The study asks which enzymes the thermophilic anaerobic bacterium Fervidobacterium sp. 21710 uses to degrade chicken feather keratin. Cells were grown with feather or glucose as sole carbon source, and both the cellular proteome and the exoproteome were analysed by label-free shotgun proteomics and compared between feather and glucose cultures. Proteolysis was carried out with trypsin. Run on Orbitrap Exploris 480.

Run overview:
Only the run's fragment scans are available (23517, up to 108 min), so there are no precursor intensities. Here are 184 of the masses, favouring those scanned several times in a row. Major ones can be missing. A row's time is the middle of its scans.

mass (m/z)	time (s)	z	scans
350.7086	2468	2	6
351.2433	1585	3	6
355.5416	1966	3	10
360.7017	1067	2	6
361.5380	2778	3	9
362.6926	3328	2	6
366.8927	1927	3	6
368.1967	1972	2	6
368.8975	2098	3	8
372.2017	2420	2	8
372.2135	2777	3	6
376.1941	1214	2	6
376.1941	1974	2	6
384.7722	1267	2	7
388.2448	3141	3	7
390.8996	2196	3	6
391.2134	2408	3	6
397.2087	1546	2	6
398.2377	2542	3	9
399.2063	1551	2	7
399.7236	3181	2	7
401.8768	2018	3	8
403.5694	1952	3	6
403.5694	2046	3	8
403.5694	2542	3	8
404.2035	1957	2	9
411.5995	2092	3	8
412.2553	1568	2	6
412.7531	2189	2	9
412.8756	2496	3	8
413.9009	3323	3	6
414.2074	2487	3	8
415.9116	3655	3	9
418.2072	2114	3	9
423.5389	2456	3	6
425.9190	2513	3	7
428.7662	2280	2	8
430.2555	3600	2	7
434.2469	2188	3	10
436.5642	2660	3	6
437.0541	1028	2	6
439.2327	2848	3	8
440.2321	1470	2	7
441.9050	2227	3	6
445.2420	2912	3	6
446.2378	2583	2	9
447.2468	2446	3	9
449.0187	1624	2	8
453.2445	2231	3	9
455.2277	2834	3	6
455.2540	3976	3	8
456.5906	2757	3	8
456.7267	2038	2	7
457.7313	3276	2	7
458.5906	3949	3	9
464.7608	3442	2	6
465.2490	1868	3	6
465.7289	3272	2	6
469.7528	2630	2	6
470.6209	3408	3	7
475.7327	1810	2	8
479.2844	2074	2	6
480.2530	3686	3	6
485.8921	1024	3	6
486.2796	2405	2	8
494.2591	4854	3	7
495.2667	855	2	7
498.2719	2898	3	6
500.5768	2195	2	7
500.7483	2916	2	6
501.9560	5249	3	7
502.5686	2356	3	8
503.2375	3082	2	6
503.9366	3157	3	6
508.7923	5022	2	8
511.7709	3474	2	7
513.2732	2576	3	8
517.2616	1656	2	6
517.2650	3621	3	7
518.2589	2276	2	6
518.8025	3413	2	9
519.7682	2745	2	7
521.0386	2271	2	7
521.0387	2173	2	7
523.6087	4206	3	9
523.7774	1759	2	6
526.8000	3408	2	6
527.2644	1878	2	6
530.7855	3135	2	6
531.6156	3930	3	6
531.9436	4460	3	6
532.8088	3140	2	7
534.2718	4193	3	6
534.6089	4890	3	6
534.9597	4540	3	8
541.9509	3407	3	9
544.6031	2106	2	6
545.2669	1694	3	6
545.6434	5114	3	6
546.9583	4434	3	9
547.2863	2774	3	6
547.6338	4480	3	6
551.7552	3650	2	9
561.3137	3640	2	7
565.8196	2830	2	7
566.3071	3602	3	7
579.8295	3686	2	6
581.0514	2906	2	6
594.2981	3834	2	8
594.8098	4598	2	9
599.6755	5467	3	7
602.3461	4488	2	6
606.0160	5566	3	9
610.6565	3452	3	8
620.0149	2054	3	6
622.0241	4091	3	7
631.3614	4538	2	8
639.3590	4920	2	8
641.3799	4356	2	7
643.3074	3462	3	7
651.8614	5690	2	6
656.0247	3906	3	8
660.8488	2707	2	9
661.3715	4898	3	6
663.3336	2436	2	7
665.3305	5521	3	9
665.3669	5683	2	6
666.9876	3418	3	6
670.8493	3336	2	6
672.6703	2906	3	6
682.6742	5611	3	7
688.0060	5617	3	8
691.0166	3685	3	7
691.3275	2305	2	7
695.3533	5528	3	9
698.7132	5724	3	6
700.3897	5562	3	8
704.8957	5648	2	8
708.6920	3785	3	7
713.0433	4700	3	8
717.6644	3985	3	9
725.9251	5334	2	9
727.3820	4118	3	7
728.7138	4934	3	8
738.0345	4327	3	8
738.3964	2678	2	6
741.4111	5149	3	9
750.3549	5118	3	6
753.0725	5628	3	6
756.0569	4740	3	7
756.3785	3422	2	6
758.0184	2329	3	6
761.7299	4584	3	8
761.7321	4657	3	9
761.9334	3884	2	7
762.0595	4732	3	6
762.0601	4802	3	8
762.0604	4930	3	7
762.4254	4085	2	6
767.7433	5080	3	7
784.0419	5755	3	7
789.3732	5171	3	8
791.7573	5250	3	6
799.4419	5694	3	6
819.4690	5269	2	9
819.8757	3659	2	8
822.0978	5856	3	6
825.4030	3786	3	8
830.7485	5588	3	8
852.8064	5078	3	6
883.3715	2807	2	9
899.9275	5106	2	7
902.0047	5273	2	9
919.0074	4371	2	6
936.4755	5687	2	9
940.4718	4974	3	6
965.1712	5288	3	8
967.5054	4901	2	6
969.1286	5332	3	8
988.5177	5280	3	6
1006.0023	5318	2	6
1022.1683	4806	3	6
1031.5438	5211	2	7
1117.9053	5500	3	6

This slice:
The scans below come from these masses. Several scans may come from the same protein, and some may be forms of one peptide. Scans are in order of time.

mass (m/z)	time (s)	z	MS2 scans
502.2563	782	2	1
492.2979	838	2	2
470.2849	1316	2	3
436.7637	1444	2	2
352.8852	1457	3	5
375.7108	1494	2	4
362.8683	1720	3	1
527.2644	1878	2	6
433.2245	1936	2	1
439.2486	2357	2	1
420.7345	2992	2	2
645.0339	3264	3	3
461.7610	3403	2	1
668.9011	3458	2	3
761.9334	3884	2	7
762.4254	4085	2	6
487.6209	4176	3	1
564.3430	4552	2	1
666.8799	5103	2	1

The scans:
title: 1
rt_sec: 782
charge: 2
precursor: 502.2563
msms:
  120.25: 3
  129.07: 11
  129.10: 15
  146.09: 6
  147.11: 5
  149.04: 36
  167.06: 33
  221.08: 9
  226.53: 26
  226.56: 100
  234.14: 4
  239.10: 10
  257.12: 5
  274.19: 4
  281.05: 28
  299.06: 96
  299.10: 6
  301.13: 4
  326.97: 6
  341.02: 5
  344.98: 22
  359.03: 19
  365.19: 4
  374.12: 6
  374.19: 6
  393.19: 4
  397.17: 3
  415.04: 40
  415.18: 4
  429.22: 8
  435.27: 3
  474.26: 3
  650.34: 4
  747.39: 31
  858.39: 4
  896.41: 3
Match: GAQPSETVSK (confidence 85%)
What each peak is: 129.07 (b2); 129.10 (y1-H2O); 147.11 (y1); 234.14 (y2); 257.12 (b3); 365.19 (y7-H2O++); 429.22 (y8-H2O++); 650.34 (y6); 747.39 (y7)

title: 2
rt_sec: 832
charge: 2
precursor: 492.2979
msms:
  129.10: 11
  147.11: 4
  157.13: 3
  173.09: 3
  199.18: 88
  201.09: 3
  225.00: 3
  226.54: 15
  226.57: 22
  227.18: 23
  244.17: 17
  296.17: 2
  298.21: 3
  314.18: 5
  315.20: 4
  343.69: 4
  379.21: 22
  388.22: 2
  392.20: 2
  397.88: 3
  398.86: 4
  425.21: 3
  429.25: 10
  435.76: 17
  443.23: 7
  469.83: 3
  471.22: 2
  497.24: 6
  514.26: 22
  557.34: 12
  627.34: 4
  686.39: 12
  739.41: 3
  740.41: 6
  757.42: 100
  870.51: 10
Match: LIAEKNAPK (confidence 99%)
What each peak is: 129.10 (y1-H2O); 147.11 (y1); 173.09 (int AE-CO); 199.18 (a2); 201.09 (int AE); 227.18 (b2); 244.17 (y2); 298.21 (b3); 315.20 (y3); 343.69 (y6++); 379.21 (y7++); 429.25 (y4); 435.76 (y8++); 443.23 (int AEKN); 557.34 (y5); 686.39 (y6); 739.41 (y7-H2O); 757.42 (y7); 870.51 (y8)

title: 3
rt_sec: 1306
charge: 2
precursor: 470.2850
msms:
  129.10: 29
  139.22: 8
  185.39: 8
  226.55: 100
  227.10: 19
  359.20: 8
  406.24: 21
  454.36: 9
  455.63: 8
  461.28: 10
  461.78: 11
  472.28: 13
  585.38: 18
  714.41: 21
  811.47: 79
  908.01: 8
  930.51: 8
Match: KPELLSPR (confidence 99%)
What each peak is: 227.10 (int PE); 359.20 (y3); 406.24 (y7++); 461.28 (p-H2O++); 461.78 (p-NH3++); 472.28 (y4); 585.38 (y5); 714.41 (y6); 811.47 (y7)

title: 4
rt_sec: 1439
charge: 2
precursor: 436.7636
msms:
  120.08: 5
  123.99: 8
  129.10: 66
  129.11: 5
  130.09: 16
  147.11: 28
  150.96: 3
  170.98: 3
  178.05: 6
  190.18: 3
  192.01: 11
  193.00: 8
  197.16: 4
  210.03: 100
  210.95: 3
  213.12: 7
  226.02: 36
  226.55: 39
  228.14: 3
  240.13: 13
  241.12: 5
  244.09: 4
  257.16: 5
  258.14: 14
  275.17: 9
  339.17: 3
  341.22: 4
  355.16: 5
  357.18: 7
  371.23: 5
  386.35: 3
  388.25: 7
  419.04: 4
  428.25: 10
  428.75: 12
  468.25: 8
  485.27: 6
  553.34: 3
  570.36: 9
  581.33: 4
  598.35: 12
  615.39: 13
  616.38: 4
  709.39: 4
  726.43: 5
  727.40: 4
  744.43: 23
Match: KENLLQK (confidence 98%)
What each peak is: 129.10 (y1-H2O); 130.09 (y1-NH3); 147.11 (y1); 240.13 (b2-H2O); 241.12 (b2-NH3); 257.16 (y2-H2O); 258.14 (b2); 275.17 (y2); 339.17 (int ENL-H2O); 341.22 (int NLL); 355.16 (b3-NH3); 357.18 (int ENL); 371.23 (y3-NH3); 388.25 (y3); 428.25 (p-NH3++); 468.25 (b4-NH3); 485.27 (b4); 570.36 (a5); 581.33 (b5-NH3); 598.35 (b5); 615.39 (y5); 709.39 (b6-NH3); 726.43 (b6); 727.40 (y6-NH3); 744.43 (y6)

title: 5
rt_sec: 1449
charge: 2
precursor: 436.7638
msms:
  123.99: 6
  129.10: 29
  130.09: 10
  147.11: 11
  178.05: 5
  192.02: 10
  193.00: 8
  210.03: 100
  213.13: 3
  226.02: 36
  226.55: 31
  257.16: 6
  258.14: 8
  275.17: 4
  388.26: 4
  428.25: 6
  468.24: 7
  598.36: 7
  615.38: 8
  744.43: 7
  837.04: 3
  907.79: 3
Same precursor as scan 4 and at about the same time. Recurring here: scan 4's b2, b5, y1, y2, y3, y5 and y6.
Match: KENLLQK (confidence 99%)
What each peak is: 129.10 (y1-H2O); 130.09 (y1-NH3); 147.11 (y1); 257.16 (y2-H2O); 258.14 (b2); 275.17 (y2); 388.26 (y3); 428.25 (p-NH3++); 468.24 (b4-NH3); 598.36 (b5); 615.38 (y5); 744.43 (y6)

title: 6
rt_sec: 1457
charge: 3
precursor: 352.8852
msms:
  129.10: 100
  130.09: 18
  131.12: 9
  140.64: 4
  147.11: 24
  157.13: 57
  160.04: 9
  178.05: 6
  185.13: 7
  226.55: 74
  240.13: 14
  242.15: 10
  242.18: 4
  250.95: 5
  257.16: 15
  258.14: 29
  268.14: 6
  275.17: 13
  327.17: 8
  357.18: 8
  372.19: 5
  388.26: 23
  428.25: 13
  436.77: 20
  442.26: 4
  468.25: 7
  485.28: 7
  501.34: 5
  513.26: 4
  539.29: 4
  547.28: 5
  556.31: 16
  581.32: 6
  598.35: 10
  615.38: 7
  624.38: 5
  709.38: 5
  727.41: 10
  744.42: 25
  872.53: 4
Relative to scan 5, the neutral mass is about 184.12 Da heavier. Recurring here: that scan's y1, y2, y3, y5 and y6. Moved by the same mass: that scan's b2 to 442.26 (b4 here).
Match: AIKENLLQK (confidence 99%)
What each peak is: 129.10 (y1-H2O); 130.09 (y1-NH3); 147.11 (y1); 157.13 (a2); 185.13 (b2); 242.15 (int LQ); 257.16 (y2-H2O); 258.14 (y2-NH3); 275.17 (y2); 357.18 (int ENL); 372.19 (int KEN); 388.26 (y3); 428.25 (y7-NH3++); 436.77 (y7++); 442.26 (b4); 501.34 (y4); 539.29 (b5-NH3); 556.31 (b5); 598.35 (y5-NH3); 615.38 (y5); 727.41 (y6-NH3); 744.42 (y6); 872.53 (y7)

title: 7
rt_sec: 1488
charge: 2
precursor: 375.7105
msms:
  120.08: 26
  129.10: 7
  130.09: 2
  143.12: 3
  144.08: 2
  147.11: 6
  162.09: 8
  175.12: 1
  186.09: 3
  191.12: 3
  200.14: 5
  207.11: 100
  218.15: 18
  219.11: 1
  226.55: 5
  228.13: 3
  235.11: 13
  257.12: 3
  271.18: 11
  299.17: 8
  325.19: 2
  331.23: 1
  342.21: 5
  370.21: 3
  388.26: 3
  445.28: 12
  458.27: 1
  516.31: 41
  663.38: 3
Match: SFAGGIAK (confidence 99%)
What each peak is: 120.08 (F immonium); 129.10 (y1-H2O); 130.09 (y1-NH3); 147.11 (y1); 186.09 (int AGG); 191.12 (int FA-CO); 200.14 (y2-H2O); 207.11 (a2); 218.15 (y2); 219.11 (int FA); 228.13 (int GGI); 235.11 (b2); 299.17 (int AGGI); 331.23 (y3); 388.26 (y4); 445.28 (y5); 516.31 (y6); 663.38 (y7)

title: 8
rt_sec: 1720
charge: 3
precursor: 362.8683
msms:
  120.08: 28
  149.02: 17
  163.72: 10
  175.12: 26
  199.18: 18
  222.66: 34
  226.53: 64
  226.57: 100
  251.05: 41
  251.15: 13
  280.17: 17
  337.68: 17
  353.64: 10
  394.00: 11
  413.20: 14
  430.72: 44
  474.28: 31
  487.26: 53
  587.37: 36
Match: ILGEDDIRR (confidence 99%)
What each peak is: 175.12 (y1); 199.18 (a2); 222.66 (y3++); 280.17 (y4++); 337.68 (y5++); 430.72 (y7++); 487.26 (y8++)

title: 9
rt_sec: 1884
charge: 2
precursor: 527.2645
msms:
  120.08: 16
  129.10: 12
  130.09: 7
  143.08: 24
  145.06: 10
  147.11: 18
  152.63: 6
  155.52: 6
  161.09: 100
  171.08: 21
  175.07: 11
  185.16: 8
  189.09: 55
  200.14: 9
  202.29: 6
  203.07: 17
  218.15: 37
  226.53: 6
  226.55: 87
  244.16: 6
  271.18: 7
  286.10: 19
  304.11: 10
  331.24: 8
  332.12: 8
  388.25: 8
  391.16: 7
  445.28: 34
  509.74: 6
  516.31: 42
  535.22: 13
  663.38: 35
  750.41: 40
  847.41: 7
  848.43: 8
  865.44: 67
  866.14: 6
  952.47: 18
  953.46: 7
Compared with scan 7, this peptide measures about 303.11 Da heavier. Recurring here: scan 7's y1, y2, y3, y4, y5, y6 and y7.
Match: TSDSFAGGIAK (confidence 99%)
What each peak is: 120.08 (F immonium); 129.10 (y1-H2O); 130.09 (y1-NH3); 147.11 (y1); 161.09 (a2); 171.08 (b2-H2O); 175.07 (int SD-CO); 189.09 (b2); 200.14 (y2-H2O); 203.07 (int SD); 218.15 (y2); 286.10 (b3-H2O); 304.11 (b3); 331.24 (y3); 388.25 (y4); 445.28 (y5); 516.31 (y6); 663.38 (y7); 750.41 (y8); 865.44 (y9); 952.47 (y10)

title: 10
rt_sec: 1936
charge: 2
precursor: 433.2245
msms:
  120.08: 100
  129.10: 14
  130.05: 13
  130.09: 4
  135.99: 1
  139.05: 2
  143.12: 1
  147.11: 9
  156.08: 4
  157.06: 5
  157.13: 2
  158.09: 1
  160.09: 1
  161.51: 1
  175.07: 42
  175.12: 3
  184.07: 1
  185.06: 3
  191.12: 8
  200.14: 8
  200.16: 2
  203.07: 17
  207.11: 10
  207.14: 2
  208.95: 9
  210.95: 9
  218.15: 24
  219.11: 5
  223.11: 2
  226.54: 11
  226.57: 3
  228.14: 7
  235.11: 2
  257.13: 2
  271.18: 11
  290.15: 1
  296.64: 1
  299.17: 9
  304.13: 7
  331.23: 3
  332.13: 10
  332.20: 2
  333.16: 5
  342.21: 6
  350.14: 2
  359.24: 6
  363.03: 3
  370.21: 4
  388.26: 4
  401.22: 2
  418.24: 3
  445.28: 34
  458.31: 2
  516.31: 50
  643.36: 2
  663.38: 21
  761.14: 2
Against scan 7, the neutral mass is about 115.03 Da heavier. Shared peaks include that scan's y1, y2, y3, y4, y5, y6 and y7. Moved by the same mass: that scan's b2 to 350.14 (b3 here).
Match: DSFAGGIAK (confidence 99%)
What each peak is: 120.08 (F immonium); 129.10 (y1-H2O); 130.09 (y1-NH3); 147.11 (y1); 175.07 (a2); 185.06 (b2-H2O); 191.12 (int FA-CO); 200.14 (y2-H2O); 203.07 (b2); 207.11 (int SF-CO); 218.15 (y2); 219.11 (int FA); 228.14 (int GGI); 235.11 (int SF); 299.17 (int AGGI); 331.23 (y3); 332.13 (b3-H2O); 332.20 (y7++); 333.16 (int FAGG); 350.14 (b3); 388.26 (y4); 445.28 (y5); 516.31 (y6); 663.38 (y7)

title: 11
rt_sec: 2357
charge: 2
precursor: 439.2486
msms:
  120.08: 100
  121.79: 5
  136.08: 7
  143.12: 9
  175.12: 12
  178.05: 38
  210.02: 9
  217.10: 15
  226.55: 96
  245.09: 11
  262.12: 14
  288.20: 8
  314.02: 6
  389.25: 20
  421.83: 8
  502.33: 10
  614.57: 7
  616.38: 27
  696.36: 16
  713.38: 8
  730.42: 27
Match: FNNLTLR (confidence 99%)
What each peak is: 120.08 (F immonium); 175.12 (y1); 245.09 (b2-NH3); 262.12 (b2); 288.20 (y2); 389.25 (y3); 502.33 (y4); 616.38 (y5); 713.38 (y6-NH3); 730.42 (y6)

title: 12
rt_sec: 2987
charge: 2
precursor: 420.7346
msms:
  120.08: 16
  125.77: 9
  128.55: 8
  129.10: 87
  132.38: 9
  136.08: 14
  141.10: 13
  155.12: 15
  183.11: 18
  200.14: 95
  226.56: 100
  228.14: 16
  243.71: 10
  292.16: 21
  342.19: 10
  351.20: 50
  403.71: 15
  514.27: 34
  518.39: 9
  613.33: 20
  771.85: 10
Match: NLVYKGF (confidence 90%)
What each peak is: 120.08 (F immonium); 136.08 (Y immonium); 200.14 (a2); 228.14 (b2); 292.16 (int YK); 351.20 (y3); 514.27 (y4); 613.33 (y5)

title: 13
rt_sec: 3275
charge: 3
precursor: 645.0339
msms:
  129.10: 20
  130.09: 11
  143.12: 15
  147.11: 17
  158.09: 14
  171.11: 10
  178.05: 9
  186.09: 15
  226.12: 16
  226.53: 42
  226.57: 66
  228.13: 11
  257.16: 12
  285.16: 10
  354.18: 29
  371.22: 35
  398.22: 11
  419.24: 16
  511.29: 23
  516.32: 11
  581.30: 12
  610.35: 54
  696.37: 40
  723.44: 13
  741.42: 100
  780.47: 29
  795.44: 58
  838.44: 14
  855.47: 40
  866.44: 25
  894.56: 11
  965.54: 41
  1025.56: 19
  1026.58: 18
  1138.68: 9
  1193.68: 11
Match: NAPKADVVIGLNPQQLQK (confidence 99%)
What each peak is: 129.10 (y1-H2O); 130.09 (y1-NH3); 143.12 (int IG-CO); 147.11 (y1); 158.09 (a2); 171.11 (int IG); 186.09 (b2); 226.12 (int PQ); 228.13 (int LN); 257.16 (y2-H2O); 285.16 (int GLN); 354.18 (int PQQ); 371.22 (y6++); 398.22 (b8++); 511.29 (int PKADV); 516.32 (y4); 610.35 (int PKADVV); 696.37 (b7); 741.42 (y6); 795.44 (b8); 838.44 (y7-NH3); 855.47 (y7); 965.54 (b10); 1025.56 (y9); 1138.68 (y10)

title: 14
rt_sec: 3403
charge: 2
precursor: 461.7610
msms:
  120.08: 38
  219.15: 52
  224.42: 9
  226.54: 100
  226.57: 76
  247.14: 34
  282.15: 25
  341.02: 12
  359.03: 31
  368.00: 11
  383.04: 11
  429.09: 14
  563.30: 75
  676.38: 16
Match: FVLPGAYR (confidence 90%)
What each peak is: 120.08 (F immonium); 219.15 (a2); 247.14 (b2); 282.15 (y5++); 563.30 (y5); 676.38 (y6)

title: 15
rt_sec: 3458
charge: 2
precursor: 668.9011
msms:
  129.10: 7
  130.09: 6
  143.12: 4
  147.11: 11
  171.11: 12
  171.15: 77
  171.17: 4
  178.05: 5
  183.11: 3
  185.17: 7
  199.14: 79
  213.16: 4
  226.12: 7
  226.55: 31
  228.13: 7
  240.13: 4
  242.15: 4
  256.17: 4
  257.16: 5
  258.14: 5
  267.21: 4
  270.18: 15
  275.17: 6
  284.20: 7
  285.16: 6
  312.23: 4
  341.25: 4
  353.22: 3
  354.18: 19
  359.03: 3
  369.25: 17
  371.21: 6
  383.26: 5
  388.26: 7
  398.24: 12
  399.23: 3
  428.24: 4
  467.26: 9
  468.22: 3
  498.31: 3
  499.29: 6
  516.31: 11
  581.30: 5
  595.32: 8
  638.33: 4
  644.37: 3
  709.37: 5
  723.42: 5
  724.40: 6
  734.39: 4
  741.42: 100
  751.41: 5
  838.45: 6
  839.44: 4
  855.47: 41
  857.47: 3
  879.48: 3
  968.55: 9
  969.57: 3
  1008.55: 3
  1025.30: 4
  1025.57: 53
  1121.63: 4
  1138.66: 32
Relative to scan 13, the neutral mass is about 596.29 Da lighter. Recurring here: scan 13's y1, y4, y6, y6++, y7, y9 and y10. Moved by the same mass: that scan's b8 to 199.14 (b2 here), b10 to 369.25 (b4 here).
Match: VVIGLNPQQLQK (confidence 99%)
What each peak is: 129.10 (y1-H2O); 130.09 (y1-NH3); 143.12 (int IG-CO); 147.11 (y1); 171.11 (int IG); 171.15 (a2); 185.17 (int VI-CO); 199.14 (b2); 213.16 (int VI); 226.12 (int PQ); 228.13 (int LN); 242.15 (int QL); 257.16 (y2-H2O); 258.14 (y2-NH3); 270.18 (int VIG); 275.17 (y2); 284.20 (int IGL); 285.16 (int GLN); 312.23 (b3); 341.25 (a4); 354.18 (int PQQ); 369.25 (b4); 371.21 (y6++); 383.26 (int VIGL); 388.26 (y3); 398.24 (int IGLN); 467.26 (int PQQL); 468.22 (int NPQQ); 498.31 (y4-H2O); 499.29 (y4-NH3); 516.31 (y4); 595.32 (int PQQLQ); 644.37 (y5); 724.40 (y6-NH3); 741.42 (y6); 838.45 (y7-NH3); 855.47 (y7); 968.55 (y8); 1008.55 (y9-NH3); 1025.57 (y9); 1121.63 (y10-NH3); 1138.66 (y10)

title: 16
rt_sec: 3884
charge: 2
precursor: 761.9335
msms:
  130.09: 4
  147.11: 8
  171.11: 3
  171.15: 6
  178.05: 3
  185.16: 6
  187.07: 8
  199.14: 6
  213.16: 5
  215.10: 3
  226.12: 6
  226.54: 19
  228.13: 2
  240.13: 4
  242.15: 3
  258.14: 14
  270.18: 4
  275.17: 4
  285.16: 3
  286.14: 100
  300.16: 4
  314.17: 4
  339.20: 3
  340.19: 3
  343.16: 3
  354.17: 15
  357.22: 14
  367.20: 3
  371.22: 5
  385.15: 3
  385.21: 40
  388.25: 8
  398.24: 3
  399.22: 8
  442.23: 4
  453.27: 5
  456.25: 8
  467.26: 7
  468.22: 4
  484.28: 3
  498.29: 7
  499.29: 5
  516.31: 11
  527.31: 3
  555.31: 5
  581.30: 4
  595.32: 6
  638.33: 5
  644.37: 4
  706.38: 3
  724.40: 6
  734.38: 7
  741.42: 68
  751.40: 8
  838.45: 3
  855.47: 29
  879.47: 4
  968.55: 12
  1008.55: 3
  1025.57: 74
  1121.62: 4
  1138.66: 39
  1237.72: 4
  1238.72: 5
Relative to scan 15, the neutral mass is about 186.06 Da heavier. The peaks in common include that scan's y3, y4, y5, y6, y7, y8, y9 and y10. Moved by the same mass: that scan's b2 to 385.21 (b4 here), b3 to 498.29 (b5 here), b4 to 555.31 (b6 here).
Match: ADVVIGLNPQQLQK (confidence 99%)
What each peak is: 130.09 (y1-NH3); 147.11 (y1); 171.11 (int IG); 171.15 (int VV-CO); 185.16 (int VI-CO); 187.07 (b2); 199.14 (int VV); 213.16 (int VI); 215.10 (int DV); 226.12 (int PQ); 228.13 (int LN); 242.15 (int QL); 258.14 (a3); 270.18 (int VIG); 275.17 (y2); 285.16 (int GLN); 286.14 (b3); 314.17 (int DVV); 354.17 (int PQQ); 367.20 (b4-H2O); 385.21 (b4); 388.25 (y3); 398.24 (int IGLN); 467.26 (int PQQL); 468.22 (int NPQQ); 498.29 (b5); 499.29 (y4-NH3); 516.31 (y4); 555.31 (b6); 595.32 (int PQQLQ); 644.37 (y5); 724.40 (y6-NH3); 741.42 (y6); 838.45 (y7-NH3); 855.47 (y7); 968.55 (y8); 1008.55 (y9-NH3); 1025.57 (y9); 1138.66 (y10); 1237.72 (y11); 1238.72 (y11 M+1)

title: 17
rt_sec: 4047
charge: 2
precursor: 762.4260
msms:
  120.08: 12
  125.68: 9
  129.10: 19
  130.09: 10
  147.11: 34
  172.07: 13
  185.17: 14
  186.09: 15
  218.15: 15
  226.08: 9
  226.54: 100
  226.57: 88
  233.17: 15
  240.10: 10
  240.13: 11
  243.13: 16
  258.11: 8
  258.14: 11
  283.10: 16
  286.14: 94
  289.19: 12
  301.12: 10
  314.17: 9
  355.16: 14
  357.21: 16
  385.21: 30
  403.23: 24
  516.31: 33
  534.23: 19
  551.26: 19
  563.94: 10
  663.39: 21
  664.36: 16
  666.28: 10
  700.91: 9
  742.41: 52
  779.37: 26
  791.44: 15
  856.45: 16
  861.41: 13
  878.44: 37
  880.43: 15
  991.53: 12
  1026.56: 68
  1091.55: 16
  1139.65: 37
Relative to scan 16, the neutral mass is about 0.99 Da heavier. Shared peaks include scan 16's b3, b4, y1 and y4. Shifted by that mass: scan 16's y6 to 742.41, y7 to 856.45, y9 to 1026.56, y10 to 1139.65.
Match: ADVVIGLNPQ(+0.98)QLQK (confidence 80%); alternatively ADVVIGLNPQQLQ(+0.98)K (confidence 10%)
The fragments leave the site open.
What each peak is, taking the likeliest candidate: 129.10 (y1-H2O); 130.09 (y1-NH3); 147.11 (y1); 258.14 (a3); 286.14 (b3); 355.16 (int PQ(+0.98)Q); 357.21 (a4); 385.21 (b4); 516.31 (y4); 742.41 (y6); 856.45 (y7); 1026.56 (y9); 1139.65 (y10)

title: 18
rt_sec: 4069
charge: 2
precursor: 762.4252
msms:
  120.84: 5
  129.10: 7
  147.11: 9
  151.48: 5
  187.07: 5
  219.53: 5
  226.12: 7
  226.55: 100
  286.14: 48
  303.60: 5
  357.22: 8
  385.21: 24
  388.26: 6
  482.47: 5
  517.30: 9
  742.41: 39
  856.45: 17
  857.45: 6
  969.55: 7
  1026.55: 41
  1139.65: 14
Relative to scan 16, the neutral mass is about 0.98 Da heavier. The peaks in common include scan 16's b2, b3, b4, y1 and y3. Shifted by that mass: that scan's y4 to 517.30, y6 to 742.41, y7 to 856.45, y8 to 969.55, y9 to 1026.55.
Match: ADVVIGLNPQQ(+0.98)LQK (confidence 75%); alternatively ADVVIGLNPQ(+0.98)QLQK (confidence 10%); alternatively ADVVIGLNPQQLQ(+0.98)K (confidence 10%)
The fragments leave the site open.
What each peak is, taking the likeliest candidate: 129.10 (y1-H2O); 147.11 (y1); 187.07 (b2); 226.12 (int PQ); 286.14 (b3); 357.22 (a4); 385.21 (b4); 388.26 (y3); 517.30 (y4); 742.41 (y6); 856.45 (y7); 969.55 (y8); 1026.55 (y9); 1139.65 (y10)

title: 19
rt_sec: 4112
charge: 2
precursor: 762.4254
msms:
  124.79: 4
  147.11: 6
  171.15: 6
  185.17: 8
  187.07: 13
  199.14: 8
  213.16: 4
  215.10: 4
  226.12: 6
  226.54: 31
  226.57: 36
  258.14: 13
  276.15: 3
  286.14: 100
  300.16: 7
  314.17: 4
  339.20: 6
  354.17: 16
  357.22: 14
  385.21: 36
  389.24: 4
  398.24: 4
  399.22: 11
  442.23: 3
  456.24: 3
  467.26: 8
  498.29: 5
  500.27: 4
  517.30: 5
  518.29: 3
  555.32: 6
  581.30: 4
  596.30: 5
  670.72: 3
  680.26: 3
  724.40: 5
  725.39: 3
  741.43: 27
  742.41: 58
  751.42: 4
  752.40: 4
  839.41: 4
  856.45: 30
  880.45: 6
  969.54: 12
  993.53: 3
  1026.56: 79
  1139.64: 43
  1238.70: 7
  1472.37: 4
Relative to scan 16, this peptide measures about 0.98 Da heavier. Shared peaks include that scan's b2, b3, b4, b5, b6 and y1. Shifted by that mass: scan 16's y2 to 276.15, y3 to 389.24, y4 to 517.30, y6 to 742.41, y7 to 856.45.
Match: ADVVIGLNPQQLQ(+0.98)K (confidence 99%)
What each peak is: 147.11 (y1); 171.15 (int VV-CO); 185.17 (int VI-CO); 187.07 (b2); 199.14 (int VV); 213.16 (int VI); 215.10 (int DV); 226.12 (int PQ); 258.14 (a3); 276.15 (y2); 286.14 (b3); 314.17 (int DVV); 354.17 (int PQQ); 357.22 (a4); 385.21 (b4); 389.24 (y3); 398.24 (int IGLN); 467.26 (int PQQL); 498.29 (b5); 500.27 (y4-NH3); 517.30 (y4); 555.32 (b6); 596.30 (int PQQLQ(+0.98)); 725.39 (y6-NH3); 742.41 (y6); 856.45 (y7); 969.54 (y8); 1026.56 (y9); 1139.64 (y10); 1238.70 (y11)

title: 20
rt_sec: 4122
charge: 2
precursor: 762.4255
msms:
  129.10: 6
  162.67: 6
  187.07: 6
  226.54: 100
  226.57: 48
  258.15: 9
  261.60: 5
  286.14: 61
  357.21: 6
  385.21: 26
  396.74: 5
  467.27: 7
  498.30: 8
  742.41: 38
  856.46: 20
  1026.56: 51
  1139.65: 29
Match: ADVVIGLNPQQLQ(+0.98)K (confidence 35%); alternatively ADVVIGLNPQ(+0.98)QLQK (confidence 25%); alternatively ADVVIGLNPQQ(+0.98)LQK (confidence 25%)
The fragments leave the site open.
What each peak is, taking the likeliest candidate: 129.10 (y1-H2O); 187.07 (b2); 258.15 (a3); 286.14 (b3); 357.21 (a4); 385.21 (b4); 498.30 (b5); 742.41 (y6); 856.46 (y7); 1026.56 (y9); 1139.65 (y10)

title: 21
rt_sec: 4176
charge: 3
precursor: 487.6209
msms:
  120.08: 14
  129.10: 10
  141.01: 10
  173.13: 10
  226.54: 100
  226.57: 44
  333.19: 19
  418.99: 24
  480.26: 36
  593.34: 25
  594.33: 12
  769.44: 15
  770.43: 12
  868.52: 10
Match: KVVLVDDVLFTGR (confidence 90%)
What each peak is: 120.08 (F immonium); 333.19 (y3); 480.26 (y4); 593.34 (y5); 769.44 (b7); 868.52 (b8)

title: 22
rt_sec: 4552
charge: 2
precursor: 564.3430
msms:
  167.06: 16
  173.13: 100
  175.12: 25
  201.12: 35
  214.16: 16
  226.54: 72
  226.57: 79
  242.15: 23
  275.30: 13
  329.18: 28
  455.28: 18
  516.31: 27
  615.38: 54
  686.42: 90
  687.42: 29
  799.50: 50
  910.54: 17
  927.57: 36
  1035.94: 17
Match: SIQLAVLIDR (confidence 99%)
What each peak is: 173.13 (a2); 175.12 (y1); 201.12 (b2); 214.16 (int IQ-CO); 242.15 (int IQ); 329.18 (b3); 455.28 (y8-H2O++); 516.31 (y4); 615.38 (y5); 686.42 (y6); 799.50 (y7); 910.54 (y8-NH3); 927.57 (y8)

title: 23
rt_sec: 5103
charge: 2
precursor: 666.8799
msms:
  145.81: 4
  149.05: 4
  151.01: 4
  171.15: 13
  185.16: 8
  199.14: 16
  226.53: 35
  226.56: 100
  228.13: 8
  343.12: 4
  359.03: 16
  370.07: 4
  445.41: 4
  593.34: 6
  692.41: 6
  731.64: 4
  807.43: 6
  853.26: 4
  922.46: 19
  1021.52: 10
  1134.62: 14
Match: VVLVDDVLFTGR (confidence 99%)
What each peak is: 171.15 (a2); 199.14 (b2); 593.34 (y5); 692.41 (y6); 807.43 (y7); 922.46 (y8); 1021.52 (y9); 1134.62 (y10)

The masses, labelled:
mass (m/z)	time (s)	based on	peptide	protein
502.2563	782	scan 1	GAQPSETVSK	rpsP
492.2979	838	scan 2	LIAEKNAPK	Thiamine ABC transporter substrate-binding protein (A0A7V4CLC8)
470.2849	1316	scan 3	KPELLSPR	Fibronectin (A0A172T1Y9)
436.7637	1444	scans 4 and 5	KENLLQK	Thiamine ABC transporter substrate-binding protein (A0A7V4CLC8)
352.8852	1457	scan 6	AIKENLLQK	Thiamine ABC transporter substrate-binding protein (A0A7V4CLC8)
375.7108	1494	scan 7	SFAGGIAK	Thiamine ABC transporter substrate-binding protein (A0A7V4CLC8)
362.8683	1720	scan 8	ILGEDDIRR	pyrR
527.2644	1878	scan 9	TSDSFAGGIAK	Thiamine ABC transporter substrate-binding protein (A0A7V4CLC8)
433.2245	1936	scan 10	DSFAGGIAK	Thiamine ABC transporter substrate-binding protein (A0A7V4CLC8)
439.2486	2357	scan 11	FNNLTLR	Fibronectin (A0A172T1Y9)
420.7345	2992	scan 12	NLVYKGF	Thiamine ABC transporter substrate-binding protein (A0A7V4CLC8)
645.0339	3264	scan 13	NAPKADVVIGLNPQQLQK	Thiamine ABC transporter substrate-binding protein (A0A7V4CLC8)
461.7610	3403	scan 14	FVLPGAYR	Glycosyl hydrolase (A0A172T2Q5)
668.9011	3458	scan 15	VVIGLNPQQLQK	Thiamine ABC transporter substrate-binding protein (A0A7V4CLC8)
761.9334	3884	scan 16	ADVVIGLNPQQLQK	Thiamine ABC transporter substrate-binding protein (A0A7V4CLC8)
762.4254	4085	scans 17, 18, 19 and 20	ADVVIGLNPQQLQ(+0.98)K	Thiamine ABC transporter substrate-binding protein (A0A7V4CLC8)
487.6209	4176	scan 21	KVVLVDDVLFTGR	pyrR
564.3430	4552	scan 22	SIQLAVLIDR	pyrR
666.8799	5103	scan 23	VVLVDDVLFTGR	pyrR

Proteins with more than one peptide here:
- Scans 2, 4, 5, 6, 7, 9, 10, 12, 13, 15, 16, 17, 18, 19 and 20: 10 peptides of Thiamine ABC transporter substrate-binding protein (ENU12_00340, A0A7V4CLC8, Fervidobacterium pennivorans). These scans cover residues 28-38, 67-98 and 106-112 of its 327 residues.
- Scans 3 and 11: 2 peptides of Fibronectin (JM64_01780, A0A172T1Y9, Fervidobacterium pennivorans). These scans cover residues 36-43 and 246-252 of its 732 residues.
- Scans 8, 21, 22 and 23: 4 peptides of Bifunctional protein PyrR (pyrR, A0A172T0V8, Fervidobacterium pennivorans). These scans cover residues 4-12, 93-105 and 122-131 of its 178 residues.